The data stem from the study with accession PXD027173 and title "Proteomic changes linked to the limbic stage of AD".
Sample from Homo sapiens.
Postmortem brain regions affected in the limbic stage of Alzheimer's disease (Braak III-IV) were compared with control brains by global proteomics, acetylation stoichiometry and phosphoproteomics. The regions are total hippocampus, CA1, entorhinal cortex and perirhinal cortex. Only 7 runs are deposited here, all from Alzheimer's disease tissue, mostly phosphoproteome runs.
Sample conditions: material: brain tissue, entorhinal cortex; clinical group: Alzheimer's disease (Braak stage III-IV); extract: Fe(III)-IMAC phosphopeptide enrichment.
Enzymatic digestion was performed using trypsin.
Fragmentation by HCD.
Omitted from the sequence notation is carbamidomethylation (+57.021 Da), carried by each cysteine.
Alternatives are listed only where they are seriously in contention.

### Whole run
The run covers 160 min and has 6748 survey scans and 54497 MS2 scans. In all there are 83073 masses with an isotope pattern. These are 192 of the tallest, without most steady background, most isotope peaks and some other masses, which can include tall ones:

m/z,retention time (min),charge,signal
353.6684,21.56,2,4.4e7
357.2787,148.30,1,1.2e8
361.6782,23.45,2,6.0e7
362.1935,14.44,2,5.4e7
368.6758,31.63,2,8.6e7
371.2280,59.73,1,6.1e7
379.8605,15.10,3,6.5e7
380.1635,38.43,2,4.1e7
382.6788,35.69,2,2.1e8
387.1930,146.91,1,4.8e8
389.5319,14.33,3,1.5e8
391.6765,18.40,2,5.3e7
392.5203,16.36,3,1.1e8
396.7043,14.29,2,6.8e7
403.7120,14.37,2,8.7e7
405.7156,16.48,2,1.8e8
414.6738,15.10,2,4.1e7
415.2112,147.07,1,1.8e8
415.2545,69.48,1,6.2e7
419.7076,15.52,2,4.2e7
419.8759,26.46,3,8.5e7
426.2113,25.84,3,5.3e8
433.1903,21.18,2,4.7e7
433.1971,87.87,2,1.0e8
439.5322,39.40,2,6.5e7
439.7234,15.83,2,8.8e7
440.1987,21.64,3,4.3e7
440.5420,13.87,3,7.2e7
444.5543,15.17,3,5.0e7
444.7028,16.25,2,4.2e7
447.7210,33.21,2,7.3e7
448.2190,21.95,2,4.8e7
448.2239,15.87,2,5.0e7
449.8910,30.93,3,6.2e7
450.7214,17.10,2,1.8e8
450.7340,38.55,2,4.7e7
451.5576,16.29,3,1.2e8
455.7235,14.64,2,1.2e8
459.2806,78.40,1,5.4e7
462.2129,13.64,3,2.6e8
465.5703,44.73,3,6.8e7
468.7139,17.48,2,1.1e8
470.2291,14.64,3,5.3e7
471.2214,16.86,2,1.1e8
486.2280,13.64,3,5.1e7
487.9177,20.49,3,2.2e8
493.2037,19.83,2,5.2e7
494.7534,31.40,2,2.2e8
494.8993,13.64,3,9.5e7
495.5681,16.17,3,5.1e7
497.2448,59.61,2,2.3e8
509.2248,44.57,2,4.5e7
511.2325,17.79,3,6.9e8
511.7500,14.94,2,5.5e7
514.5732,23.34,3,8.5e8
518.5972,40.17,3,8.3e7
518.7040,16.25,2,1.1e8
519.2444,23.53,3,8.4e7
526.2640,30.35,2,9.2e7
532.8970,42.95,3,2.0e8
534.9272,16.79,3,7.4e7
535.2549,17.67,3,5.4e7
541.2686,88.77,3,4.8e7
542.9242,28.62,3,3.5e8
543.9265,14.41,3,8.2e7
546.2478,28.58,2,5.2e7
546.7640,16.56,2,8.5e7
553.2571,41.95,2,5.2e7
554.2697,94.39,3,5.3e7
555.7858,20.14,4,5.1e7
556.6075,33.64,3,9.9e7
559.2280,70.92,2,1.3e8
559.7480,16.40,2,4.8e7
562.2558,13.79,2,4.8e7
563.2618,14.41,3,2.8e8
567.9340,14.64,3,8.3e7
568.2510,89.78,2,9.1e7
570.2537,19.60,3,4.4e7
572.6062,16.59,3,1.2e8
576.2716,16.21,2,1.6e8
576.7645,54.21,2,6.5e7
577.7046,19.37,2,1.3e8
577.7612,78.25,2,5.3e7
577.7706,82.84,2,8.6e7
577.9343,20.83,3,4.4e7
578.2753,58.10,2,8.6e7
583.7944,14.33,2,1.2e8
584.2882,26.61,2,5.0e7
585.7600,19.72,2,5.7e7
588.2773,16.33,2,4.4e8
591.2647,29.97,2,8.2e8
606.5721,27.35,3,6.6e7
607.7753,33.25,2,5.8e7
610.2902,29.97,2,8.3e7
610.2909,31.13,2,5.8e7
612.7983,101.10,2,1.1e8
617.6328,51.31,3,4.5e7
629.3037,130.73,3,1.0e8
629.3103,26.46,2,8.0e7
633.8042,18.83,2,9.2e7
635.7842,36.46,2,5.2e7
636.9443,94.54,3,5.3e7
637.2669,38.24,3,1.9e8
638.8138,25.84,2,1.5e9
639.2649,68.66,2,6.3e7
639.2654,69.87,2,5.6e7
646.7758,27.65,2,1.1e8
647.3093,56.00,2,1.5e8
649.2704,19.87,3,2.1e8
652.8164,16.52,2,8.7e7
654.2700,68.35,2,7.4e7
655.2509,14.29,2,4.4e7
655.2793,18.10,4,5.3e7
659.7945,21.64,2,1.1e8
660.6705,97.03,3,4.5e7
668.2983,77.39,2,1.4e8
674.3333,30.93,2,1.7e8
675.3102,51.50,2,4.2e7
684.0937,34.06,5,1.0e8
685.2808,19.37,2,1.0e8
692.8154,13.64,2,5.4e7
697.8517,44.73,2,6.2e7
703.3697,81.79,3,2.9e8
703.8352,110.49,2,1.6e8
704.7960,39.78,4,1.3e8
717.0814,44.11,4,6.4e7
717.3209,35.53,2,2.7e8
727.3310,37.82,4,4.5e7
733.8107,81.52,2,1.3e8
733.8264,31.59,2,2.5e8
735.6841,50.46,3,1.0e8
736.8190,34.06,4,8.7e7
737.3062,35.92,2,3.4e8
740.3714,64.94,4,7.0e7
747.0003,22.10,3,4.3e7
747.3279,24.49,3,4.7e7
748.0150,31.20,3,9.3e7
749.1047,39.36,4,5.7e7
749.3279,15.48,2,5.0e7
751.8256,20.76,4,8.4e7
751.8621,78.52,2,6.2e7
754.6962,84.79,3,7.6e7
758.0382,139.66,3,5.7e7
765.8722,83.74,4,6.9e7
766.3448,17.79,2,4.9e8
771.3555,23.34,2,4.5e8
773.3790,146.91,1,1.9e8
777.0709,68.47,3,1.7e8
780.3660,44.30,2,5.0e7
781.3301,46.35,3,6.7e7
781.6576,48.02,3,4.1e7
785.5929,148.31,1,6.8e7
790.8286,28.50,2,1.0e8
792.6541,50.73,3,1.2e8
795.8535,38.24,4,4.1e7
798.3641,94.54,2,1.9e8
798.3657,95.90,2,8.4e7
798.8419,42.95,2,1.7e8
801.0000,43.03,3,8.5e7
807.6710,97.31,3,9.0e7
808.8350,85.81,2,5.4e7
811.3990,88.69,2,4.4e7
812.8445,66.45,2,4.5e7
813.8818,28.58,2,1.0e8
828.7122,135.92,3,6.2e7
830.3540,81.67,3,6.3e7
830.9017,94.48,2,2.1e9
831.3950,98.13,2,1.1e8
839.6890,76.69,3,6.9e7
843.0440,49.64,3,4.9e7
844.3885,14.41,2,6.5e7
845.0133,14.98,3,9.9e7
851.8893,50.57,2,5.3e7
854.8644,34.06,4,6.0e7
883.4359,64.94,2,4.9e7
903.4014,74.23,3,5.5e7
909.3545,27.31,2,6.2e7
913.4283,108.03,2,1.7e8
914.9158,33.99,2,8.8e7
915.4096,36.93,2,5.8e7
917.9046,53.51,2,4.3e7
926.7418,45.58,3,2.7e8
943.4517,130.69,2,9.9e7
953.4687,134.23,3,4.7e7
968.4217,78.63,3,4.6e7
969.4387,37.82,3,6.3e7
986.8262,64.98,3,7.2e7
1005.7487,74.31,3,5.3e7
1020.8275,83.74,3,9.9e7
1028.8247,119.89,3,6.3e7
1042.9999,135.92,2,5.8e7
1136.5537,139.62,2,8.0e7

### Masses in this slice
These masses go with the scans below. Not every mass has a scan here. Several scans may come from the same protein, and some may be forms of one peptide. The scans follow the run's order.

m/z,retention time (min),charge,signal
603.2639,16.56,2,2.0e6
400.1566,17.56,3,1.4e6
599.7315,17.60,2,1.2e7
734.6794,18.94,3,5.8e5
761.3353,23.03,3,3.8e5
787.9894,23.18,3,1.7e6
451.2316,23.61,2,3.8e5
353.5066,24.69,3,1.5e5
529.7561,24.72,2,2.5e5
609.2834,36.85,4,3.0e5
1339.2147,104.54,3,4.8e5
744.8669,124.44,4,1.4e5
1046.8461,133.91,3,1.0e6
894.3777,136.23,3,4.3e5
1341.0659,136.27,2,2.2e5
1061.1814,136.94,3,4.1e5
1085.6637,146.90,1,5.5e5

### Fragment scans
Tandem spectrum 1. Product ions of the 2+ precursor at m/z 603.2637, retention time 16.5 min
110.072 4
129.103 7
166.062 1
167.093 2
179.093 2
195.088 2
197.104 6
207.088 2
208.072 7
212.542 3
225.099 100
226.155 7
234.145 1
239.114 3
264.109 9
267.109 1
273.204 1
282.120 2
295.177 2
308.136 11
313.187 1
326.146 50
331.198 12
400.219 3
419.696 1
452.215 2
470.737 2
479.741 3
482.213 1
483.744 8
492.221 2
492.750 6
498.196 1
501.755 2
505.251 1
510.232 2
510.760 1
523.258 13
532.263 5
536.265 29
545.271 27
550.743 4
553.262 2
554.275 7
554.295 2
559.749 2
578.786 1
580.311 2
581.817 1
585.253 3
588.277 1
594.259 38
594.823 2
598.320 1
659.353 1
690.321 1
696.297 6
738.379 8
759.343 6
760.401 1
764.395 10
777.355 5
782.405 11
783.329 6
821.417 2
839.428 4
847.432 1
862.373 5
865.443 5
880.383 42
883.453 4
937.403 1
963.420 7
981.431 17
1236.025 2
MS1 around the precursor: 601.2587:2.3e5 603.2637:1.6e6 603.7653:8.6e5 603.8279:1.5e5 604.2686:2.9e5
Fragment assignments:
| m/z | ion |
|---|---|
| 234.145 | y_2 +KS |
| 331.198 | y_3 +P |
| 498.196 | y_4 +S(ph) |
| 696.297 | y_6 +PT |
| 783.329 | y_7 +S |
| 880.383 | y_8 +P |
| 981.431 | y_9 +T |
| 559.749 | y_10(2+) +H |
| 225.099 | b_2 +SH |
| 326.146 | b_3 +T |
| 510.232 | b_5 +PS |
| 550.743 | b_10(2+) |
| 313.187 | y_3-H2O |
| 400.219 | y_4-H3PO4 |
| 598.320 | y_6-H3PO4 |
| 782.405 | y_8-H3PO4 |
| 862.373 | y_8-H2O |
| 883.453 | y_9-H3PO4 |
| 963.420 | y_9-H2O |
| 482.213 | y_9-H2O(2+) |
| 510.760 | y_10-H3PO4(2+) |
| 207.088 | b_2-H2O |
| 308.136 | b_3-H2O |
| 492.221 | b_5-H2O |
| 690.321 | b_7-H2O |
| 777.355 | b_8-H3PO4 |
| 501.755 | b_10-H3PO4(2+) |
| 197.104 | a_2 |
| 554.275 | precursor-H3PO4(2+) |
| 594.259 | precursor-H2O(2+) |
| 226.155 | int PK |
| 239.114 | int HT |
| 110.072 | immonium H |
Shortlist:
  SHTPSPTS(ph)PKS (prob. 0.98)
Protein: Adenylyl cyclase-associated protein 2 (CAP2, P40123)

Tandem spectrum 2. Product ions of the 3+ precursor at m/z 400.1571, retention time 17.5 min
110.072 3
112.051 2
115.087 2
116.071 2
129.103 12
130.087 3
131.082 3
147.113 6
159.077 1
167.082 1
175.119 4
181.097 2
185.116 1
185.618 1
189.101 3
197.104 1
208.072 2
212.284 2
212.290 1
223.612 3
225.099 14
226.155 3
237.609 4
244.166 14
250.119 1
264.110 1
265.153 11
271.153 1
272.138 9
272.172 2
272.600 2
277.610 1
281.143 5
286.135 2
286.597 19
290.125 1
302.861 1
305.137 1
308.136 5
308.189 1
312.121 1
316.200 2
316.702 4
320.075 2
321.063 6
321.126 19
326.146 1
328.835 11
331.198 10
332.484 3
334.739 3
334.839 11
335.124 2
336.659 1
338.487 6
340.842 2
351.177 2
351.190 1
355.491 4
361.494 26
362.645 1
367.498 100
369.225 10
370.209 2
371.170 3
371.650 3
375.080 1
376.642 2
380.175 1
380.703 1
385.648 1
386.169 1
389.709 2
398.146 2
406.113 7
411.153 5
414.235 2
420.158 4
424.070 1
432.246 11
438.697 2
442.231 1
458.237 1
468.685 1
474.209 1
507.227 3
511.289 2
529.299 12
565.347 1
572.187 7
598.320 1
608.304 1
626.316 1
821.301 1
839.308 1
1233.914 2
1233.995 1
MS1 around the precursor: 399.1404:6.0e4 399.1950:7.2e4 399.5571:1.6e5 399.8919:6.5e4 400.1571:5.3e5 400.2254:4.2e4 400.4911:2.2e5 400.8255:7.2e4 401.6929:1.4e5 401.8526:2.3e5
Fragment assignments:
| m/z | ion |
|---|---|
| 147.113 | y_1 +K |
| 244.166 | y_2 +P |
| 331.198 | y_3 +S |
| 432.246 | y_4 +T |
| 529.299 | y_5 +P |
| 265.153 | y_5(2+) |
| 225.099 | b_2 +SH |
| 406.113 | b_3 +T(ph) |
| 129.103 | y_1-H2O |
| 130.087 | y_1-NH3 |
| 226.155 | y_2-H2O |
| 414.235 | y_4-H2O |
| 511.289 | y_5-H2O |
| 598.320 | y_6-H3PO4 |
| 438.697 | y_8-H3PO4(2+) |
| 507.227 | y_9-H3PO4(2+) |
| 308.136 | b_3-H3PO4 |
| 572.187 | b_5-H3PO4 |
| 286.597 | b_5-H3PO4(2+) |
| 335.124 | b_6-H3PO4(2+) |
| 385.648 | b_7-H3PO4(2+) |
| 197.104 | a_2 |
| 367.498 | precursor-H3PO4(3+) |
| 110.072 | immonium H |
Shortlist:
  SHT(ph)PS(ph)PTSPK (prob. 0.99)
Protein: Adenylyl cyclase-associated protein 2 (CAP2, P40123)

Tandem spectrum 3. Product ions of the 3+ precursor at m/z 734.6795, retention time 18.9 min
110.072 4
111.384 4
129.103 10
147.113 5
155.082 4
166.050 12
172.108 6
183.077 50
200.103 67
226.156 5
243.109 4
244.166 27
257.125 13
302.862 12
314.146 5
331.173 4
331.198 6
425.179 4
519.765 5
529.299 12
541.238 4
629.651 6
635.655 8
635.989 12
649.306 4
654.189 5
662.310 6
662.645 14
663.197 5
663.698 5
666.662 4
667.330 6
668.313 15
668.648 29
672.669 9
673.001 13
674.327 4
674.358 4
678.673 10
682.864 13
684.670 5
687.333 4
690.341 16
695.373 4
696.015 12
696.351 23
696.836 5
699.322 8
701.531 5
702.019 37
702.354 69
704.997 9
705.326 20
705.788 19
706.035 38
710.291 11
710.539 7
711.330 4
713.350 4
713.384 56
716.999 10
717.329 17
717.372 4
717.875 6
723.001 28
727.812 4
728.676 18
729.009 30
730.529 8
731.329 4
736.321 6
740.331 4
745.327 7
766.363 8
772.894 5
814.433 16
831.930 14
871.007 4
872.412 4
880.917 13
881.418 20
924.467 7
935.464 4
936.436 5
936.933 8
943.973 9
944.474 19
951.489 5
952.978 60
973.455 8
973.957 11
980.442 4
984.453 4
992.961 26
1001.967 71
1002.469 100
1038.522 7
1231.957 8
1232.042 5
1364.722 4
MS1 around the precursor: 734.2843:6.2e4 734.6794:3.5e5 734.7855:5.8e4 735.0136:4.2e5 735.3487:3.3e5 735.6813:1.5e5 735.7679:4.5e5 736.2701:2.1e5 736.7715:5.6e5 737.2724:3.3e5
Against scan 2, this peptide measures about 1003.57 Da heavier. Shared peaks include scan 2's y_1, y_2, y_3 and y_5.
Fragment assignments:
| m/z | ion |
|---|---|
| 147.113 | y_1 +K |
| 244.166 | y_2 +P |
| 331.198 | y_3 +S |
| 529.299 | y_5 +PT |
| 713.384 | y_7 +PS |
| 814.433 | y_8 +T |
| 951.489 | y_9 +H |
| 1038.522 | y_10 +S |
| 519.765 | y_10(2+) |
| 1364.722 | y_13 +PTK |
| 682.864 | y_13(2+) |
| 766.363 | y_14(2+) +S(ph) |
| 880.917 | y_16(2+) +TQ |
| 973.455 | y_18(2+) +GQ |
| 649.306 | y_18(3+) |
| 1001.967 | y_19(2+) +G |
| 668.313 | y_19(3+) |
| 200.103 | b_2 +AQ |
| 257.125 | b_3 +G |
| 314.146 | b_4 +G |
| 745.327 | b_14(2+) |
| 129.103 | y_1-H2O |
| 226.156 | y_2-H2O |
| 695.373 | y_7-H2O |
| 696.351 | y_7-NH3 |
| 717.372 | y_14-H3PO4(2+) |
| 831.930 | y_16-H3PO4(2+) |
| 924.467 | y_18-H3PO4(2+) |
| 952.978 | y_19-H3PO4(2+) |
| 992.961 | y_19-H2O(2+) |
| 183.077 | b_2-NH3 |
| 425.179 | b_5-NH3 |
| 740.331 | b_8-H3PO4 |
| 736.321 | b_14-H2O(2+) |
| 172.108 | a_2 |
| 702.019 | precursor-H3PO4(3+) |
| 728.676 | precursor-H2O(3+) |
| 729.009 | precursor-NH3(3+) |
| 243.109 | int QGG |
| 110.072 | immonium H |
| 668.648 | y_19(3+) 13C |
| 702.354 | precursor-H3PO4(3+) 13C |
| 717.875 | y_14-H3PO4(2+) 13C |
| 881.418 | y_16(2+) 13C |
| 973.957 | y_18(2+) 13C |
| 1002.469 | y_19(2+) 13C |
Shortlist:
  AQGGQTQS(ph)PTKSHTPSPTSPK (prob. 0.99)
Protein: Adenylyl cyclase-associated protein 2 (CAP2, P40123)

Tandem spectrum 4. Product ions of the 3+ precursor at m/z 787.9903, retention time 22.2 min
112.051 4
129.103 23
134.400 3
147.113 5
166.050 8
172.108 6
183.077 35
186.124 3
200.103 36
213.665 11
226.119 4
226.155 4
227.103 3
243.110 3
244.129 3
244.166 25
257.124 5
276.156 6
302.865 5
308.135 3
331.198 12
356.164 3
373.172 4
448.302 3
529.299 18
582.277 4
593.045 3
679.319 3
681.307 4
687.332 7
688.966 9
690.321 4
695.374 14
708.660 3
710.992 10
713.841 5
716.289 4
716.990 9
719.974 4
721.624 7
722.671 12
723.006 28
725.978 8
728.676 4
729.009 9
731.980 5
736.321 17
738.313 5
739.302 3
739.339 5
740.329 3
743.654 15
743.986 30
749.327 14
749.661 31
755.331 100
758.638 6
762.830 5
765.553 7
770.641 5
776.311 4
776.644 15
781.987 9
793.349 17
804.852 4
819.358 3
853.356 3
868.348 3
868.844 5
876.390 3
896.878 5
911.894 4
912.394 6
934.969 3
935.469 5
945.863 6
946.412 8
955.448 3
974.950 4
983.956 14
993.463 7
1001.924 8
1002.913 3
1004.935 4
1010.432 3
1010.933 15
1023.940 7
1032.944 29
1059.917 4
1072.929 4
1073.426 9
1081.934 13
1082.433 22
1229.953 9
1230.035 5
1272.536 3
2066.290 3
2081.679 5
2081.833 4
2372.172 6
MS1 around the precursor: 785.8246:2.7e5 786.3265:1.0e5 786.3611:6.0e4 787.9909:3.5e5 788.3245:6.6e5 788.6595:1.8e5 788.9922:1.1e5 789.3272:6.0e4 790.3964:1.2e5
Relative to scan 3, the neutral mass is about 159.93 Da heavier. Recurring here: that scan's b_2, b_3, y_1, y_2, y_3 and y_5. Moved by the same mass, divided by the ion's charge: that scan's y_13(2+) to 762.830, y_19(2+) to 1081.934, y_19(3+) to 721.624.
Fragment assignments:
| m/z | ion |
|---|---|
| 147.113 | y_1 +K |
| 244.166 | y_2 +P |
| 331.198 | y_3 +S |
| 529.299 | y_5 +PT |
| 793.349 | y_7 +PS(ph) |
| 762.830 | y_13(2+) |
| 1081.934 | y_19(2+) |
| 721.624 | y_19(3+) |
| 200.103 | b_2 +AQ |
| 257.124 | b_3 +G |
| 129.103 | y_1-H2O |
| 226.155 | y_2-H2O |
| 695.374 | y_7-H3PO4 |
| 876.390 | y_8-H3PO4 |
| 713.841 | y_13-H3PO4(2+) |
| 911.894 | y_16-H3PO4(2+) |
| 1032.944 | y_19-H3PO4(2+) |
| 1072.929 | y_19-H2O(2+) |
| 1073.426 | y_19-NH3(2+) |
| 183.077 | b_2-NH3 |
| 740.329 | b_8-H3PO4 |
| 736.321 | b_14-H3PO4(2+) |
| 868.348 | b_16-H3PO4(2+) |
| 172.108 | a_2 |
| 755.331 | precursor-H3PO4(3+) |
| 781.987 | precursor-H2O(3+) |
| 243.110 | int QGG |
| 868.844 | b_16-H3PO4(2+) 13C |
| 912.394 | y_16-H3PO4(2+) 13C |
| 1082.433 | y_19(2+) 13C |
Shortlist:
  AQGGQTQS(ph)PTKSHT(ph)PS(ph)PTSPK (prob. 0.50)
  AQGGQTQS(ph)PTKS(ph)HTPS(ph)PTSPK (prob. 0.25)
  AQGGQT(ph)QSPTKSHT(ph)PS(ph)PTSPK (prob. 0.10)
  AQGGQTQS(ph)PT(ph)KSHTPS(ph)PTSPK (prob. 0.05)
Too few site-determining ions to place the modification firmly.
Protein: Adenylyl cyclase-associated protein 2 (CAP2, P40123)

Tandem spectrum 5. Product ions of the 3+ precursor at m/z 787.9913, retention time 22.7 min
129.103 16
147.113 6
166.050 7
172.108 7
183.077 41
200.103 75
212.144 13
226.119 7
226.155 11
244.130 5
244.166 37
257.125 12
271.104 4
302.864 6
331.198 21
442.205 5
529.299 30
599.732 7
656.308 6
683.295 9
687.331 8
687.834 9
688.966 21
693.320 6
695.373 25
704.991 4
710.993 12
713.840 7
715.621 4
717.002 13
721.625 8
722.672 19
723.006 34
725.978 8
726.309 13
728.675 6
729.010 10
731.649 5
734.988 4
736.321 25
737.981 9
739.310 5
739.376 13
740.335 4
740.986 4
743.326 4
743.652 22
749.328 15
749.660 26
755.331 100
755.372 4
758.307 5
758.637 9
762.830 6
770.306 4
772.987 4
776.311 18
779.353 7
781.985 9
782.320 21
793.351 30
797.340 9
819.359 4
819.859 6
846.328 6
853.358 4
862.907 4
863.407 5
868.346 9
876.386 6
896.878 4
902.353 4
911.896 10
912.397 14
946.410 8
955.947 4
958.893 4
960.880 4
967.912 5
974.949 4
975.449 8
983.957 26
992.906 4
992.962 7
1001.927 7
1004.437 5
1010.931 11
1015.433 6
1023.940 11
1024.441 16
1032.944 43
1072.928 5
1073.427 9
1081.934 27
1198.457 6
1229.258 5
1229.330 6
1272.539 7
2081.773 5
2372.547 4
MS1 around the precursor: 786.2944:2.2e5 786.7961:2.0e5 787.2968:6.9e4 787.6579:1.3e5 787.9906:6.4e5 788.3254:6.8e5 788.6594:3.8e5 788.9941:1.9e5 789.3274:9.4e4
Against scan 3, the neutral mass is about 159.94 Da heavier. Recurring here: that scan's b_2, b_3, y_1, y_2, y_3 and y_5. Shifted by that mass, divided by the ion's charge: that scan's y_10 to 1198.457, y_10(2+) to 599.732, y_13(2+) to 762.830, y_14(2+) to 846.328, y_16(2+) to 960.880.
Fragment assignments:
| m/z | ion |
|---|---|
| 147.113 | y_1 +K |
| 244.166 | y_2 +P |
| 331.198 | y_3 +S |
| 529.299 | y_5 +PT |
| 793.351 | y_7 +PS(ph) |
| 1198.457 | y_10 +SHT(ph) |
| 599.732 | y_10(2+) |
| 762.830 | y_13(2+) +PTK |
| 846.328 | y_14(2+) +S(ph) |
| 960.880 | y_16(2+) +TQ |
| 1081.934 | y_19(2+) +GGQ |
| 721.625 | y_19(3+) |
| 200.103 | b_2 +AQ |
| 257.125 | b_3 +G |
| 442.205 | b_5 +GQ |
| 129.103 | y_1-H2O |
| 226.155 | y_2-H2O |
| 695.373 | y_7-H3PO4 |
| 876.386 | y_8-H3PO4 |
| 713.840 | y_13-H3PO4(2+) |
| 797.340 | y_14-H3PO4(2+) |
| 911.896 | y_16-H3PO4(2+) |
| 1004.437 | y_18-H3PO4(2+) |
| 1032.944 | y_19-H3PO4(2+) |
| 1072.928 | y_19-H2O(2+) |
| 1073.427 | y_19-NH3(2+) |
| 183.077 | b_2-NH3 |
| 740.335 | b_8-H3PO4 |
| 736.321 | b_14-H3PO4(2+) |
| 868.346 | b_16-H3PO4(2+) |
| 172.108 | a_2 |
| 755.331 | precursor-H3PO4(3+) |
| 781.985 | precursor-H2O(3+) |
| 782.320 | precursor-NH3(3+) |
| 912.397 | y_16-H3PO4(2+) 13C |
Shortlist:
  AQGGQTQS(ph)PTKSHT(ph)PS(ph)PTSPK (prob. 0.85)
  AQGGQTQS(ph)PTKS(ph)HTPS(ph)PTSPK (prob. 0.10)
Too few site-determining ions to place the modification firmly.
Protein: Adenylyl cyclase-associated protein 2 (CAP2, P40123)

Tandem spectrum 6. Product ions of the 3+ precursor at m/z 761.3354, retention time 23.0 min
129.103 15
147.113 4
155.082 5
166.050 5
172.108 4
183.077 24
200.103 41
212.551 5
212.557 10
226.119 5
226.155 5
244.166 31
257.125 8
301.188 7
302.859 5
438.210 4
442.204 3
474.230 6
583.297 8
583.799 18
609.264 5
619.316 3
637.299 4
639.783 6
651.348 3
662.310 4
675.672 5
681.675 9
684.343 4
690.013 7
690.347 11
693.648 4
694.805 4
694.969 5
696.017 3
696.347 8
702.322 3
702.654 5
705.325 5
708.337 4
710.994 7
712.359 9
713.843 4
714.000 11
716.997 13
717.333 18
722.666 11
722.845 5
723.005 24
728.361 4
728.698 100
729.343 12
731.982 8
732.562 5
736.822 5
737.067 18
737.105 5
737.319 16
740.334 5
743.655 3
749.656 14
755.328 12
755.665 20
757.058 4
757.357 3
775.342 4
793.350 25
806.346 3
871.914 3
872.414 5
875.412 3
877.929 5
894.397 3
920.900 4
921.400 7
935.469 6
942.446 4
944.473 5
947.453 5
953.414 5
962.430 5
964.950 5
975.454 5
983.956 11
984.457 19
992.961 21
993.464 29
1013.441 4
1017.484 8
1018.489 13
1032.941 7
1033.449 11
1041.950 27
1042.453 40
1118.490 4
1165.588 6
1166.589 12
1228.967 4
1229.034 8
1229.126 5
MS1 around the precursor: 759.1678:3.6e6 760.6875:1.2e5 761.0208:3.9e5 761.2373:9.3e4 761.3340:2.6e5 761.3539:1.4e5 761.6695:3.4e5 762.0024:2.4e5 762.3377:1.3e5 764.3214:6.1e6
Relative to scan 5, this peptide measures about 79.97 Da lighter. Recurring here: that scan's b_2, b_3, b_5, y_1, y_2 and y_7. Moved by the same mass, divided by the ion's charge: scan 5's y_10 to 1118.490, y_13(2+) to 722.845, y_14(2+) to 806.346, y_16(2+) to 920.900, y_19(2+) to 1041.950.
Fragment assignments:
| m/z | ion |
|---|---|
| 147.113 | y_1 +K |
| 244.166 | y_2 +P |
| 609.264 | y_5 +PTS(ph) |
| 793.350 | y_7 +PS |
| 894.397 | y_8 +T |
| 1118.490 | y_10 +SH |
| 722.845 | y_13(2+) +PTK |
| 806.346 | y_14(2+) +S(ph) |
| 920.900 | y_16(2+) +TQ |
| 1013.441 | y_18(2+) +GQ |
| 1041.950 | y_19(2+) +G |
| 694.969 | y_19(3+) |
| 200.103 | b_2 +AQ |
| 257.125 | b_3 +G |
| 442.204 | b_5 +GQ |
| 694.805 | b_13(2+) |
| 129.103 | y_1-H2O |
| 226.155 | y_2-H2O |
| 775.342 | y_7-H2O |
| 713.843 | y_13-H2O(2+) |
| 757.357 | y_14-H3PO4(2+) |
| 871.914 | y_16-H3PO4(2+) |
| 992.961 | y_19-H3PO4(2+) |
| 1032.941 | y_19-H2O(2+) |
| 183.077 | b_2-NH3 |
| 740.334 | b_8-H3PO4 |
| 172.108 | a_2 |
| 755.328 | precursor-H2O(3+) |
| 755.665 | precursor-NH3(3+) |
| 872.414 | y_16-H3PO4(2+) 13C |
| 921.400 | y_16(2+) 13C |
| 993.464 | y_19-H3PO4(2+) 13C |
| 1033.449 | y_19-H2O(2+) 13C |
| 1042.453 | y_19(2+) 13C |
Shortlist:
  AQGGQTQS(ph)PTKSHTPSPTS(ph)PK (prob. 0.75)
  AQGGQTQS(ph)PTKSHTPSPT(ph)SPK (prob. 0.10)
  AQGGQTQSPT(ph)KSHTPSPTS(ph)PK (prob. 0.05)
Too few site-determining ions to place the modification firmly.
Protein: Adenylyl cyclase-associated protein 2 (CAP2, P40123)

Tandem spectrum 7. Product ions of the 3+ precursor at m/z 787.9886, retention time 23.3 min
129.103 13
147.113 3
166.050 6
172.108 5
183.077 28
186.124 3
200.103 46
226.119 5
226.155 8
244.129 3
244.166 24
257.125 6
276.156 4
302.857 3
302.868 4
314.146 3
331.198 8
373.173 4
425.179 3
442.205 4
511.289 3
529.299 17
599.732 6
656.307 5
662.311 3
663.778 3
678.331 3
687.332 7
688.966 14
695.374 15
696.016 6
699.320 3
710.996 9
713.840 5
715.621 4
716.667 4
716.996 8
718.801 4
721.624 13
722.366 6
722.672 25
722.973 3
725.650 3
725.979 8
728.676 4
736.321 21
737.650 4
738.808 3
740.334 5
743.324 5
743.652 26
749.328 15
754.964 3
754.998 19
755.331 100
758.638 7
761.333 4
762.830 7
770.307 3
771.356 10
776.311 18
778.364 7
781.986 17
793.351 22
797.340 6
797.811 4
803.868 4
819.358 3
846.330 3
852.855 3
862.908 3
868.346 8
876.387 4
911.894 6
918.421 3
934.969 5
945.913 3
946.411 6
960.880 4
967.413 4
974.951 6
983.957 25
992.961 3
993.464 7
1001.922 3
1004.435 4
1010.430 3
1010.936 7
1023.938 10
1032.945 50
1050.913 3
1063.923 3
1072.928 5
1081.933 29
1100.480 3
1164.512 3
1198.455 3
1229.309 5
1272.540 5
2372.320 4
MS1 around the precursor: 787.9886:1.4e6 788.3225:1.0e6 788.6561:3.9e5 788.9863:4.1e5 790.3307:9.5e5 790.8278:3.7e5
The same precursor as scan 5. Recurring here: that scan's y_7, y_10, y_10(2+), y_13(2+), y_14(2+), y_16(2+), y_19(2+) and y_19(3+).
Fragment assignments:
| m/z | ion |
|---|---|
| 147.113 | y_1 +K |
| 244.166 | y_2 +P |
| 331.198 | y_3 +S |
| 529.299 | y_5 +PT |
| 793.351 | y_7 +PS(ph) |
| 1198.455 | y_10 +SHT(ph) |
| 599.732 | y_10(2+) |
| 663.778 | y_11(2+) +K |
| 762.830 | y_13(2+) +PT |
| 846.330 | y_14(2+) +S(ph) |
| 960.880 | y_16(2+) +TQ |
| 1081.933 | y_19(2+) +GGQ |
| 721.624 | y_19(3+) |
| 200.103 | b_2 +AQ |
| 257.125 | b_3 +G |
| 314.146 | b_4 +G |
| 442.205 | b_5 +Q |
| 1164.512 | b_11 |
| 129.103 | y_1-H2O |
| 226.155 | y_2-H2O |
| 511.289 | y_5-H2O |
| 695.374 | y_7-H3PO4 |
| 876.387 | y_8-H3PO4 |
| 1100.480 | y_10-H3PO4 |
| 713.840 | y_13-H3PO4(2+) |
| 797.340 | y_14-H3PO4(2+) |
| 911.894 | y_16-H3PO4(2+) |
| 1004.435 | y_18-H3PO4(2+) |
| 1032.945 | y_19-H3PO4(2+) |
| 1072.928 | y_19-H2O(2+) |
| 183.077 | b_2-NH3 |
| 425.179 | b_5-NH3 |
| 740.334 | b_8-H3PO4 |
| 736.321 | b_14-H3PO4(2+) |
| 868.346 | b_16-H3PO4(2+) |
| 172.108 | a_2 |
| 755.331 | precursor-H3PO4(3+) |
| 781.986 | precursor-H2O(3+) |
Shortlist:
  AQGGQTQS(ph)PTKSHT(ph)PS(ph)PTSPK (prob. 0.70)
  AQGGQTQS(ph)PTKS(ph)HTPS(ph)PTSPK (prob. 0.25)
Too few site-determining ions to place the modification firmly.
Protein: Adenylyl cyclase-associated protein 2 (CAP2, P40123)

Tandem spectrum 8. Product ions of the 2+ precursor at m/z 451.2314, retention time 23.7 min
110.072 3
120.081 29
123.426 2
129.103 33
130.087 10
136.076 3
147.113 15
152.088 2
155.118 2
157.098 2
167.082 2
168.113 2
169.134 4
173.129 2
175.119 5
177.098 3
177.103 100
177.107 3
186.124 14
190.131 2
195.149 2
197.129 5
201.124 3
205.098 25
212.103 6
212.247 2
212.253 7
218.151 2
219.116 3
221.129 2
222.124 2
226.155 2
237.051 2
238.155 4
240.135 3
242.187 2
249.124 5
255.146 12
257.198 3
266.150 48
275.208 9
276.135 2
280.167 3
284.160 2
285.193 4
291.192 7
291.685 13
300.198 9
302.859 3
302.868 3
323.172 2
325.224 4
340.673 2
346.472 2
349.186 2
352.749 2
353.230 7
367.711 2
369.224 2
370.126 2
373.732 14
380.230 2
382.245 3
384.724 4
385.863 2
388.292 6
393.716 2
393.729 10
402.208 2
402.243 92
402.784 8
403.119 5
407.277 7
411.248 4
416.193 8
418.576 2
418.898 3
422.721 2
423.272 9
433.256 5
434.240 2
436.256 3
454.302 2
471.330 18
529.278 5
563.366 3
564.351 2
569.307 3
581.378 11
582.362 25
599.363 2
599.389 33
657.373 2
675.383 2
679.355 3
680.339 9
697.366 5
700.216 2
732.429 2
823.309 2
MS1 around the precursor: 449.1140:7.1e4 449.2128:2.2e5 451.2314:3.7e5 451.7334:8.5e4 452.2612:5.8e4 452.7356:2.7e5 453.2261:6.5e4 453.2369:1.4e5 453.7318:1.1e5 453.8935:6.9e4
Fragment assignments:
| m/z | ion |
|---|---|
| 147.113 | y_1 +K |
| 275.208 | y_2 +K |
| 388.292 | y_3 +L |
| 569.307 | y_4 +T(ph) |
| 697.366 | y_5 +Q |
| 349.186 | y_5(2+) |
| 422.721 | y_6(2+) +F |
| 205.098 | b_2 +GF |
| 129.103 | y_1-H2O |
| 130.087 | y_1-NH3 |
| 257.198 | y_2-H2O |
| 471.330 | y_4-H3PO4 |
| 599.389 | y_5-H3PO4 |
| 679.355 | y_5-H2O |
| 680.339 | y_5-NH3 |
| 300.198 | y_5-H3PO4(2+) |
| 340.673 | y_5-NH3(2+) |
| 373.732 | y_6-H3PO4(2+) |
| 416.193 | b_4-H3PO4 |
| 529.278 | b_5-H3PO4 |
| 657.373 | b_6-H3PO4 |
| 177.103 | a_2 |
| 402.243 | precursor-H3PO4(2+) |
| 242.187 | int LK |
| 276.135 | int FQ |
| 120.081 | immonium F |
Shortlist:
  GFQT(ph)LKK (prob. 0.98)
Protein: Protein KIBRA (WWC1, Q8IX03)

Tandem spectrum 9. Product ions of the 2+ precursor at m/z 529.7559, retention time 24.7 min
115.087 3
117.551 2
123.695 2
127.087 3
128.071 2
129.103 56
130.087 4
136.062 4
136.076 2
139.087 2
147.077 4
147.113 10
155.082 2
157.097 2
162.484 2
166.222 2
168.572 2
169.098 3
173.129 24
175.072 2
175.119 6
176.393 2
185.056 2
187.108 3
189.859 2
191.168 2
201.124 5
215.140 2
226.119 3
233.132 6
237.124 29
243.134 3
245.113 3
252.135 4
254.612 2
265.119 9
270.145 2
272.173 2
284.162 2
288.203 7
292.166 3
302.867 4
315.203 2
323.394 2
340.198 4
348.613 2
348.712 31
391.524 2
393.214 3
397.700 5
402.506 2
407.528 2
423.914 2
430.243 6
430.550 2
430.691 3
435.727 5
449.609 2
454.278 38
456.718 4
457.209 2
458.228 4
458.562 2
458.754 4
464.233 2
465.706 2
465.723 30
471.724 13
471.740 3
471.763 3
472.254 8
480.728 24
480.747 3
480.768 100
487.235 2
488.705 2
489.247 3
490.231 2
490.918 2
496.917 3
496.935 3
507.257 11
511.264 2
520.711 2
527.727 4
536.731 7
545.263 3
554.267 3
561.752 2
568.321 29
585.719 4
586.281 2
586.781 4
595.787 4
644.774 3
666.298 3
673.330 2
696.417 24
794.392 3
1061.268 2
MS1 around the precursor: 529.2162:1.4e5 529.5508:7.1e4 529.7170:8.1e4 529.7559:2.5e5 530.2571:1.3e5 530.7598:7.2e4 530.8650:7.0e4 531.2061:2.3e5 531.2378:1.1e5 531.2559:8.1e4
Fragment assignments:
| m/z | ion |
|---|---|
| 175.119 | y_1 +R |
| 288.203 | y_2 +L |
| 666.298 | y_5 +NPS(ph) |
| 794.392 | y_6 +K |
| 397.700 | y_6(2+) |
| 265.119 | b_2 +TY |
| 393.214 | b_3 +K |
| 507.257 | b_4 +N |
| 454.278 | y_4-H3PO4 |
| 568.321 | y_5-H3PO4 |
| 696.417 | y_6-H3PO4 |
| 348.712 | y_6-H3PO4(2+) |
| 430.243 | y_7-H3PO4(2+) |
| 489.247 | b_4-H2O |
| 490.231 | b_4-NH3 |
| 673.330 | b_6-H3PO4 |
| 237.124 | a_2 |
| 480.768 | precursor-H3PO4(2+) |
| 292.166 | int YK |
| 340.198 | int KNP |
| 136.076 | immonium Y |
Shortlist:
  TYKNPS(ph)LR (prob. 0.99)
Protein: Adenylyl cyclase-associated protein 2 (CAP2, P40123)

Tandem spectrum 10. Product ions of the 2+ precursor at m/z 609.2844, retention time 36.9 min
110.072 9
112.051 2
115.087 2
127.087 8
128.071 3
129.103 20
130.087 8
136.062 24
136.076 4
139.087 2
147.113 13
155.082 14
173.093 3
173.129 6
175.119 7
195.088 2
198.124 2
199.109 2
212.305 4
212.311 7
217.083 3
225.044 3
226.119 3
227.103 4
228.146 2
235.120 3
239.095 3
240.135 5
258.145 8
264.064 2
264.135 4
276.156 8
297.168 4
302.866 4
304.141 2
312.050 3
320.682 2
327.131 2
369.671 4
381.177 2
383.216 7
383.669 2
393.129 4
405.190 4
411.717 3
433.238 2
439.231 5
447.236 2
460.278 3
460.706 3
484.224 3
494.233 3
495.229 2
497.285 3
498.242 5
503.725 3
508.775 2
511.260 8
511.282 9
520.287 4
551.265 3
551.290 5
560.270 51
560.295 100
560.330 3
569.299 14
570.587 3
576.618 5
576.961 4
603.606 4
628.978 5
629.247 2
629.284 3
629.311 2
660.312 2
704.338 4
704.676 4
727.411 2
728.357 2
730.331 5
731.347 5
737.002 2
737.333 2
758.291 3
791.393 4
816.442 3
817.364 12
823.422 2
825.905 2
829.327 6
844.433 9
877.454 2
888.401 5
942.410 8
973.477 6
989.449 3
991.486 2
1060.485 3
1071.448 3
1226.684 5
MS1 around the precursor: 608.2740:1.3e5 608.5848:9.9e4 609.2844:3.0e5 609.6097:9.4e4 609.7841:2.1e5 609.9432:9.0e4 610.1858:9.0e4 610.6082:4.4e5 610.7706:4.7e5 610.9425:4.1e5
Fragment assignments:
| m/z | ion |
|---|---|
| 147.113 | y_1 +K |
| 276.156 | y_2 +E |
| 460.278 | y_4 +AL |
| 823.422 | y_7 +AYE |
| 228.146 | b_2 +RA |
| 629.247 | b_5 +S(ph)AY |
| 758.291 | b_6 +E |
| 829.327 | b_7 +A |
| 942.410 | b_8 +L |
| 1071.448 | b_9 +E |
| 129.103 | y_1-H2O |
| 130.087 | y_1-NH3 |
| 258.145 | y_2-H2O |
| 297.168 | b_3-H3PO4 |
| 660.312 | b_6-H3PO4 |
| 731.347 | b_7-H3PO4 |
| 844.433 | b_8-H3PO4 |
| 973.477 | b_9-H3PO4 |
| 560.295 | precursor-H3PO4(2+) |
| 136.076 | immonium Y |
Shortlist:
  RAS(ph)AYEALEK (prob. 0.99)
Protein: Mitochondrial import receptor subunit TOM34 (TOMM34, Q15785)

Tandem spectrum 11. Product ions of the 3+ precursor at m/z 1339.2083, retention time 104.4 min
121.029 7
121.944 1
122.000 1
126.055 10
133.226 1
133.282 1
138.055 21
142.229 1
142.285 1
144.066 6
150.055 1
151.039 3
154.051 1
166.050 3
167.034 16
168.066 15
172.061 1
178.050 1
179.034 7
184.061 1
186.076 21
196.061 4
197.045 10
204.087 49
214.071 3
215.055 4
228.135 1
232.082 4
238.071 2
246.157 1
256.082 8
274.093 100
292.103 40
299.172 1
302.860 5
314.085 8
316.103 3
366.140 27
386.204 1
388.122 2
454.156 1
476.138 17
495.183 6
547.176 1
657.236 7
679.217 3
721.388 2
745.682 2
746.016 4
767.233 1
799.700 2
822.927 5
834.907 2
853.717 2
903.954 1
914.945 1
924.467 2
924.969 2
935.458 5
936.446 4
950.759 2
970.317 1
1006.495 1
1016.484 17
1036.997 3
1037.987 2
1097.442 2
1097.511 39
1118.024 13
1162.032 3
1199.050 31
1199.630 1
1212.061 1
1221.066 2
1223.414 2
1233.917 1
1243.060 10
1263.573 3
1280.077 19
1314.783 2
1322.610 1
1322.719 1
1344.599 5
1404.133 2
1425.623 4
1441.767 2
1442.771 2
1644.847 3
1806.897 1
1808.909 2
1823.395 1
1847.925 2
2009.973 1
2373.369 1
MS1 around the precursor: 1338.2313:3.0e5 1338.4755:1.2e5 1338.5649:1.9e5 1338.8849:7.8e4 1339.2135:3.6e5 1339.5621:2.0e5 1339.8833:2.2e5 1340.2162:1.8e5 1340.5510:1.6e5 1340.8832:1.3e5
Fragment assignments: no assignments
Shortlist: not identified

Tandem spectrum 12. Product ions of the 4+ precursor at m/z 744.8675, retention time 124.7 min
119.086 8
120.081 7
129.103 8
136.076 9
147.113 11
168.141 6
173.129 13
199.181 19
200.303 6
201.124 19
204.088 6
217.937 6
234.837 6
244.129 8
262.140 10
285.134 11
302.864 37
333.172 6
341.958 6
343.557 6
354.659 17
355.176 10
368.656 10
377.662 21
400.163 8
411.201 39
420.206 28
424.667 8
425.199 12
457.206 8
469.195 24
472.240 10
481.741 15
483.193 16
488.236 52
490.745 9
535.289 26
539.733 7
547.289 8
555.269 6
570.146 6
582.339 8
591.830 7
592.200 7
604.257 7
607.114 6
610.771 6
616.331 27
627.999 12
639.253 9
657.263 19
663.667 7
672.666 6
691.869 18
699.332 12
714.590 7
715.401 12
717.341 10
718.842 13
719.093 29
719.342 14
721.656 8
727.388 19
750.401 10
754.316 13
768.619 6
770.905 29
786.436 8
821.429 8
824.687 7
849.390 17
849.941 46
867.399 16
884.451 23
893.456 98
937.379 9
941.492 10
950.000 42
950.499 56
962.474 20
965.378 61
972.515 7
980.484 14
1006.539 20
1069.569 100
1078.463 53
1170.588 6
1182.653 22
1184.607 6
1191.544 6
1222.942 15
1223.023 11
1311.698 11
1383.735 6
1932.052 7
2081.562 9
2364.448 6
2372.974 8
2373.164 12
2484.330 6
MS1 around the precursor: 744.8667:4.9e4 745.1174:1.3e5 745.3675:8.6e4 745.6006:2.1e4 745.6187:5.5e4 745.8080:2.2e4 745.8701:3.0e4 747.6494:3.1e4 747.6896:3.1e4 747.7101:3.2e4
Fragment assignments:
| m/z | ion |
|---|---|
| 147.113 | y_1 +K |
| 262.140 | y_2 +D |
| 488.236 | y_4 +PE |
| 616.331 | y_5 +K |
| 715.401 | y_6 +V |
| 786.436 | y_7 +A |
| 972.515 | y_8 +W |
| 1069.569 | y_9 +P |
| 535.289 | y_9(2+) |
| 1182.653 | y_10 +L |
| 591.830 | y_10(2+) |
| 1311.698 | y_11 +E |
| 691.869 | y_12(2+) +A |
| 727.388 | y_13(2+) +A |
| 770.905 | y_14(2+) +S |
| 821.429 | y_15(2+) +T |
| 849.941 | y_16(2+) +G |
| 893.456 | y_17(2+) +S |
| 950.000 | y_18(2+) +I |
| 1006.539 | y_19(2+) +L |
| 285.134 | b_2 +FH |
| 400.163 | b_3 +D |
| 965.378 | b_8 |
| 483.193 | b_8(2+) |
| 1078.463 | b_9 +L |
| 539.733 | b_9(2+) |
| 1191.544 | b_10 +I |
| 129.103 | y_1-H2O |
| 244.129 | y_2-H2O |
| 884.451 | y_17-H2O(2+) |
| 941.492 | y_18-NH3(2+) |
| 657.263 | b_6-H3PO4 |
| 754.316 | b_7-H3PO4 |
| 377.662 | b_7-H3PO4(2+) |
| 867.399 | b_8-H3PO4 |
| 980.484 | b_9-H3PO4 |
| 490.745 | b_9-H3PO4(2+) |
| 547.289 | b_10-H3PO4(2+) |
| 937.379 | a_8 |
| 173.129 | int IS-CO |
| 201.124 | int IS |
| 355.176 | int PWA |
| 582.339 | int PWAVK |
| 120.081 | immonium F |
| 950.499 | y_18(2+) 13C |
Shortlist:
  FHDTSS(ph)PLLISGTSAAELPWAVKPEDK (prob. 0.65)
  FHDTS(ph)SPLLISGTSAAELPWAVKPEDK (prob. 0.20)
  FHDT(ph)SSPLLISGTSAAELPWAVKPEDK (prob. 0.15)
Too few site-determining ions to place the modification firmly.
Protein: Epidermal growth factor receptor substrate 15 (EPS15, P42566)

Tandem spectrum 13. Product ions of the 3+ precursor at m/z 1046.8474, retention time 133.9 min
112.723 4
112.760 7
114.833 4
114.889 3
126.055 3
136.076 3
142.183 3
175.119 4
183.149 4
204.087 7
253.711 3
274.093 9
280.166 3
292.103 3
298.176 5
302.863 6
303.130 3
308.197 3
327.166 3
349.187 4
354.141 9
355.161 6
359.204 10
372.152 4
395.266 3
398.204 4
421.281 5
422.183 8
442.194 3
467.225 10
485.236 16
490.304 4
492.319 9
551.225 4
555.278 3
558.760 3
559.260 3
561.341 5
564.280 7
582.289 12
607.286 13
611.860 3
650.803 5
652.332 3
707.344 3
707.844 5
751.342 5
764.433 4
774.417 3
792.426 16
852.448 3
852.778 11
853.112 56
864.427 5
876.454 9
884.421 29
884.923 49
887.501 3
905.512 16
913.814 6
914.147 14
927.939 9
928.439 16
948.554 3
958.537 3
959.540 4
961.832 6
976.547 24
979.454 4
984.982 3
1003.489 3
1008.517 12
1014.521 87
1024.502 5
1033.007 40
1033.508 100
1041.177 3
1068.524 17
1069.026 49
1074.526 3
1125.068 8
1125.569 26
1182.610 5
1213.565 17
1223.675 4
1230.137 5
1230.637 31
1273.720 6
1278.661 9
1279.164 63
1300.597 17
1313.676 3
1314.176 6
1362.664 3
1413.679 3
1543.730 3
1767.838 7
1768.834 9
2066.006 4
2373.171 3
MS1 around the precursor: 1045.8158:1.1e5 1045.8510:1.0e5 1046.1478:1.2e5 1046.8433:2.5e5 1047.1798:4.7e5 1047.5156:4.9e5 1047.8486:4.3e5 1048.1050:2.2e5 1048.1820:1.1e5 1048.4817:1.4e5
Fragment assignments:
| m/z | ion |
|---|---|
| 175.119 | y_1 +R |
| 422.183 | y_3 +SC |
| 551.225 | y_4 +E |
| 751.342 | y_6 +SL |
| 864.427 | y_7 +L |
| 979.454 | y_8 +D |
| 558.760 | y_9(2+) +H |
| 1213.565 | y_10 +P |
| 607.286 | y_10(2+) |
| 1300.597 | y_11 +S |
| 650.803 | y_11(2+) |
| 1413.679 | y_12 +I |
| 707.344 | y_12(2+) |
| 1767.838 | y_16 |
| 884.421 | y_16(2+) |
| 927.939 | y_17(2+) +S |
| 1033.007 | y_19(2+) +PL |
| 1068.524 | y_20(2+) +A |
| 1125.068 | y_21(2+) +L |
| 1230.137 | y_23(2+) +PI |
| 1278.661 | y_24(2+) +P |
| 303.130 | b_4 |
| 1003.489 | b_10 |
| 1074.526 | b_11 +A |
| 1024.502 | y_19-NH3(2+) |
| 398.204 | b_5-H2O |
| 485.236 | b_6-H3PO4 |
| 582.289 | b_7-H3PO4 |
| 792.426 | b_9-H3PO4 |
| 905.512 | b_10-H3PO4 |
| 976.547 | b_11-H3PO4 |
| 1273.720 | b_14-H3PO4 |
| 1041.177 | precursor-NH3(3+) |
| 280.166 | int PLS-H2O |
| 298.176 | int PLS |
| 308.197 | int PPI |
| 355.161 | int PGAE |
| 395.266 | int PILA |
| 421.281 | int PPIL |
| 492.319 | int PPILA |
| 555.278 | int PGAEIS |
| 559.260 | y_9(2+) 13C |
| 884.923 | y_16(2+) 13C |
| 928.439 | y_17(2+) 13C |
| 1768.834 | y_16 13C |
Shortlist:
  ASGSLS(ph)PPILAPLSPGAEISPHDLSLESCR (prob. 0.95)
Protein: SH2B adapter protein 1 (SH2B1, Q9NRF2)

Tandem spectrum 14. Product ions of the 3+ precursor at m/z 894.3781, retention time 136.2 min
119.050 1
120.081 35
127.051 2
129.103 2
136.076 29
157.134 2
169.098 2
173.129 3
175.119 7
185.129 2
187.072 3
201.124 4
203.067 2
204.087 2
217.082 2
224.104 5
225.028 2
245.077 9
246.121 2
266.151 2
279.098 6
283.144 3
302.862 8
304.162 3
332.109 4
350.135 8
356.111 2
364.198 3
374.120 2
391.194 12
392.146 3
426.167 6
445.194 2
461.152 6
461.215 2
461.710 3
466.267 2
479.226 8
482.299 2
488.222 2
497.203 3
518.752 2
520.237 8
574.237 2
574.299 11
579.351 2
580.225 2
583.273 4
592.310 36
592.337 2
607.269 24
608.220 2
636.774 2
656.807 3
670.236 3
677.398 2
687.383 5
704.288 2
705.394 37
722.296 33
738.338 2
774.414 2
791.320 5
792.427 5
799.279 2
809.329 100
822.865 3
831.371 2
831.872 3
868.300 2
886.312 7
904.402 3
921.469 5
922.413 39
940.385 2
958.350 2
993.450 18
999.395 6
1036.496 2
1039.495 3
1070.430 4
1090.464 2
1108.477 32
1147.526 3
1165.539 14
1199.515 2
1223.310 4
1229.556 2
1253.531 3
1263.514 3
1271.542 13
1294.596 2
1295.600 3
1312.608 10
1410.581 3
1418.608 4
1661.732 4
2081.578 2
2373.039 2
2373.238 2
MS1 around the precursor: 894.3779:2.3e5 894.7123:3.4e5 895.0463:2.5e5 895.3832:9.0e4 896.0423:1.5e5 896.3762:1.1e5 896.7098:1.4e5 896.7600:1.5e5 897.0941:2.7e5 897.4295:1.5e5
Fragment assignments:
| m/z | ion |
|---|---|
| 175.119 | y_1 +R |
| 304.162 | y_2 +E |
| 391.194 | y_3 +S |
| 520.237 | y_4 +E |
| 607.269 | y_5 +S |
| 722.296 | y_6 +D |
| 809.329 | y_7 +S |
| 922.413 | y_8 +L |
| 461.710 | y_8(2+) |
| 993.450 | y_9 +A |
| 1108.477 | y_10 +D |
| 1271.542 | y_11 +Y |
| 1418.608 | y_12 +F |
| 225.028 | b_2 +GS(ph) |
| 1263.514 | b_12 |
| 1410.581 | b_13 +F |
| 704.288 | y_6-H2O |
| 791.320 | y_7-H2O |
| 904.402 | y_8-H2O |
| 488.222 | y_9-H2O(2+) |
| 1090.464 | y_10-H2O |
| 1253.531 | y_11-H2O |
| 127.051 | b_2-H3PO4 |
| 224.104 | b_3-H3PO4 |
| 479.226 | b_6-H3PO4 |
| 592.310 | b_7-H3PO4 |
| 705.394 | b_8-H3PO4 |
| 792.427 | b_9-H3PO4 |
| 921.469 | b_10-H3PO4 |
| 1036.496 | b_11-H3PO4 |
| 1165.539 | b_12-H3PO4 |
| 1312.608 | b_13-H3PO4 |
| 1661.732 | b_16-H3PO4 |
| 157.134 | int AL-CO |
| 169.098 | int PA |
| 173.129 | int SI-CO |
| 185.129 | int AL |
| 187.072 | int DA |
| 201.124 | int SI |
| 203.067 | int SD |
| 217.082 | int SE |
| 245.077 | int ED |
| 266.151 | int PPA |
| 279.098 | int YD |
| 332.109 | int SED |
| 350.135 | int YDA |
| 356.111 | int EDE-H2O |
| 374.120 | int EDE |
| 392.146 | int DEF |
| 426.167 | int FYD |
| 445.194 | int LSED |
| 461.152 | int SEDE |
| 466.267 | int PPASI |
| 482.299 | int PASIL |
| 497.203 | int FYDA |
| 579.351 | int PPASIL |
| 120.081 | immonium F |
| 136.076 | immonium Y |
Shortlist:
  GS(ph)PPASILSEDEFYDALSDSESER (prob. 0.90)
  GSPPAS(ph)ILSEDEFYDALSDSESER (prob. 0.10)
Too few site-determining ions to place the modification firmly.
Protein: Oxysterol-binding protein-related protein 1 (OSBPL1A, Q9BXW6)

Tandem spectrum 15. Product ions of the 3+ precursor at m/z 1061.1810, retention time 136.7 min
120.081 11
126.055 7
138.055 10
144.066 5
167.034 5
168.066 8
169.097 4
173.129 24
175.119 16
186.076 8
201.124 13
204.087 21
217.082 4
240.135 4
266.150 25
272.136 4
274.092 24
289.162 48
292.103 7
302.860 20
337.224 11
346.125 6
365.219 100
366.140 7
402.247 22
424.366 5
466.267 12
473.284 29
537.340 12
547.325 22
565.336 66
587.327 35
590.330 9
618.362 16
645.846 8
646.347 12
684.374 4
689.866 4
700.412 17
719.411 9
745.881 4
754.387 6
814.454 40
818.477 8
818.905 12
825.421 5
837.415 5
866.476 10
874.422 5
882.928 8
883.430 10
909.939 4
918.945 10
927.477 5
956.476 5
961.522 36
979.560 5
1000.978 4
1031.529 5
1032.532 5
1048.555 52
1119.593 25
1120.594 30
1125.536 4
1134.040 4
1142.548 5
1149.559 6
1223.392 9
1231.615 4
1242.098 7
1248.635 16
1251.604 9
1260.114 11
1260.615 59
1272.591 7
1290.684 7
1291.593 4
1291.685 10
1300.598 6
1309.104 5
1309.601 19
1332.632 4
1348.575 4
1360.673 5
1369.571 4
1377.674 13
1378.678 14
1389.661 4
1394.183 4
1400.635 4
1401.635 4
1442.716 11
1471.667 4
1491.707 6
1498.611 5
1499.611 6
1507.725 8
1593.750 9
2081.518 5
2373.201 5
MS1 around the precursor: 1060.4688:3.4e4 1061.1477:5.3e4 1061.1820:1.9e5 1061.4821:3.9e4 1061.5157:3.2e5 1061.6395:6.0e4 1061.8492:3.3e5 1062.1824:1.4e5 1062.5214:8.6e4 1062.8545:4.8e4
Fragment assignments:
| m/z | ion |
|---|---|
| 175.119 | y_1 +R |
| 289.162 | y_2 +N |
| 402.247 | y_3 +I |
| 473.284 | y_4 +A |
| 587.327 | y_5 +N |
| 700.412 | y_6 +L |
| 814.454 | y_7 +N |
| 961.522 | y_8 +F |
| 1048.555 | y_9 +S |
| 1119.593 | y_10 +A |
| 1248.635 | y_11 +E |
| 1377.674 | y_12 +E |
| 1593.750 | y_14 +SE |
| 1309.104 | y_24(2+) |
| 201.124 | b_2 +TV |
| 466.267 | b_5 +PPA |
| 565.336 | b_6 +V |
| 719.411 | b_8 +PG |
| 818.477 | b_9 +V |
| 272.136 | y_2-NH3 |
| 1031.529 | y_9-NH3 |
| 1231.615 | y_11-NH3 |
| 1260.114 | y_24-H3PO4(2+) |
| 1300.598 | y_24-NH3(2+) |
| 547.325 | b_6-H2O |
| 1442.716 | b_15-H2O |
| 173.129 | a_2 |
| 537.340 | a_6 |
| 169.097 | int PA |
| 217.082 | int SE |
| 266.150 | int PPA |
| 346.125 | int SEE |
| 365.219 | int VPPA |
| 120.081 | immonium F |
| 1032.532 | y_9-NH3 13C |
| 1120.594 | y_10 13C |
| 1378.678 | y_12 13C |
Shortlist:
  TVPPAVPGVT(ph)FLSGGQSEEEASFNLNAINR (prob. 0.50)
  TVPPAVPGVTFLS(ph)GGQSEEEASFNLNAINR (prob. 0.45)
Too few site-determining ions to place the modification firmly.
Protein: Fructose-bisphosphate aldolase C (ALDOC, P09972)

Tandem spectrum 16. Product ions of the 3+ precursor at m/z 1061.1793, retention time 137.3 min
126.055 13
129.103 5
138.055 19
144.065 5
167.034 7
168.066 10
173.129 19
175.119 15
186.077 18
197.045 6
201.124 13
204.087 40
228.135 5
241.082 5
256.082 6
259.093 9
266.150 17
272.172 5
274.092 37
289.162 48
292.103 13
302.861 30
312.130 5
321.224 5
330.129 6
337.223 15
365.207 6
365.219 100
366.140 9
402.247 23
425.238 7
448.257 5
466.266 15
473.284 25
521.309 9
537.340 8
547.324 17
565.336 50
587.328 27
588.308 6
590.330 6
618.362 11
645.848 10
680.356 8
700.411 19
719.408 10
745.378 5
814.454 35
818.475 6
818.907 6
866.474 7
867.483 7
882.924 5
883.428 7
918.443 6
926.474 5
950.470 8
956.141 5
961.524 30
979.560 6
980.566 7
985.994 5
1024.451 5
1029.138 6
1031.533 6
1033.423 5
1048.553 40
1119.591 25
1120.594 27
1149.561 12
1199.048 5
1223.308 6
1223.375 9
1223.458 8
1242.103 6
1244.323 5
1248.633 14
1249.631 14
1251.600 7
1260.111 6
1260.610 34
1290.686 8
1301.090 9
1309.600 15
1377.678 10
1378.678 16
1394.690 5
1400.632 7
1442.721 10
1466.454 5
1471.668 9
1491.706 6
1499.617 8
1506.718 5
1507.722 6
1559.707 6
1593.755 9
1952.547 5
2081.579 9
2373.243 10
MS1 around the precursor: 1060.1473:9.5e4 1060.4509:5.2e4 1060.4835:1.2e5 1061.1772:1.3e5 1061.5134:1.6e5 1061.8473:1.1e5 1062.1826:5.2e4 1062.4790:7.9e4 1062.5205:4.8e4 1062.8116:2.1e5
Fragment assignments:
| m/z | ion |
|---|---|
| 175.119 | y_1 +R |
| 289.162 | y_2 +N |
| 402.247 | y_3 +I |
| 473.284 | y_4 +A |
| 587.328 | y_5 +N |
| 700.411 | y_6 +L |
| 814.454 | y_7 +N |
| 961.524 | y_8 +F |
| 1048.553 | y_9 +S |
| 1119.591 | y_10 +A |
| 1248.633 | y_11 +E |
| 1377.678 | y_12 +E |
| 1506.718 | y_13 +E |
| 1593.755 | y_14 +S |
| 201.124 | b_2 +TV |
| 466.266 | b_5 +PPA |
| 565.336 | b_6 +V |
| 719.408 | b_8 +PG |
| 818.475 | b_9 +V |
| 1031.533 | y_9-NH3 |
| 1260.111 | y_24-H3PO4(2+) |
| 448.257 | b_5-H2O |
| 547.324 | b_6-H2O |
| 1442.721 | b_15-H2O |
| 173.129 | a_2 |
| 537.340 | a_6 |
| 266.150 | int PPA |
| 330.129 | int EEA |
| 365.219 | int VPPA |
| 521.309 | int PAVPGV |
| 1120.594 | y_10 13C |
| 1249.631 | y_11 13C |
| 1378.678 | y_12 13C |
| 1507.722 | y_13 13C |
Shortlist:
  TVPPAVPGVTFLS(ph)GGQSEEEASFNLNAINR (prob. 0.50)
  TVPPAVPGVT(ph)FLSGGQSEEEASFNLNAINR (prob. 0.45)
Too few site-determining ions to place the modification firmly.
Protein: Fructose-bisphosphate aldolase C (ALDOC, P09972)

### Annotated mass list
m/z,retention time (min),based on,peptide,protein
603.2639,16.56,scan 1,SHTPSPTS(ph)PKS,CAP2
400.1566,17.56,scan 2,SHT(ph)PS(ph)PTSPK,CAP2
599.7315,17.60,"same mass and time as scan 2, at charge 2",SHT(ph)PS(ph)PTSPK,CAP2
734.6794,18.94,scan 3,AQGGQTQS(ph)PTKSHTPSPTSPK,CAP2
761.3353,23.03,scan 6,AQGGQTQS(ph)PTKSHTPSPTS(ph)PK (site uncertain),CAP2
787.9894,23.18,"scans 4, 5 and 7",AQGGQTQS(ph)PTKSHT(ph)PS(ph)PTSPK (site uncertain),CAP2
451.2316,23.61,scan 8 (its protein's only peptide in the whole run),GFQT(ph)LKK,WWC1 (rests on one peptide)
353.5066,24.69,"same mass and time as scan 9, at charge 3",TYKNPS(ph)LR,CAP2
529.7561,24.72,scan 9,TYKNPS(ph)LR,CAP2
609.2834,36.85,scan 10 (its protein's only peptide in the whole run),RAS(ph)AYEALEK,TOMM34 (rests on one peptide)
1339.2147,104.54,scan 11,unlabelled,-
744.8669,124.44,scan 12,FHDTSS(ph)PLLISGTSAAELPWAVKPEDK (site uncertain),EPS15
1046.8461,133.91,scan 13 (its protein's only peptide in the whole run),ASGSLS(ph)PPILAPLSPGAEISPHDLSLESCR,SH2B1 (rests on one peptide)
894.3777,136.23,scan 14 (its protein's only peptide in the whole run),GS(ph)PPASILSEDEFYDALSDSESER (site uncertain),OSBPL1A (rests on one peptide)
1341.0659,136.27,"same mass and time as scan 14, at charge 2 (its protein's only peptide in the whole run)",GS(ph)PPASILSEDEFYDALSDSESER (site uncertain),OSBPL1A (rests on one peptide)
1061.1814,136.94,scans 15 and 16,TVPPAVPGVT(ph)FLSGGQSEEEASFNLNAINR (site uncertain),ALDOC
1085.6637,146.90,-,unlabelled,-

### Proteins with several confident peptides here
- Scans 1, 2, 3, 4, 5, 6, 7 and 9: 4 peptides of Adenylyl cyclase-associated protein 2 (CAP2, P40123). These scans cover residues 286-315 of its 477 residues.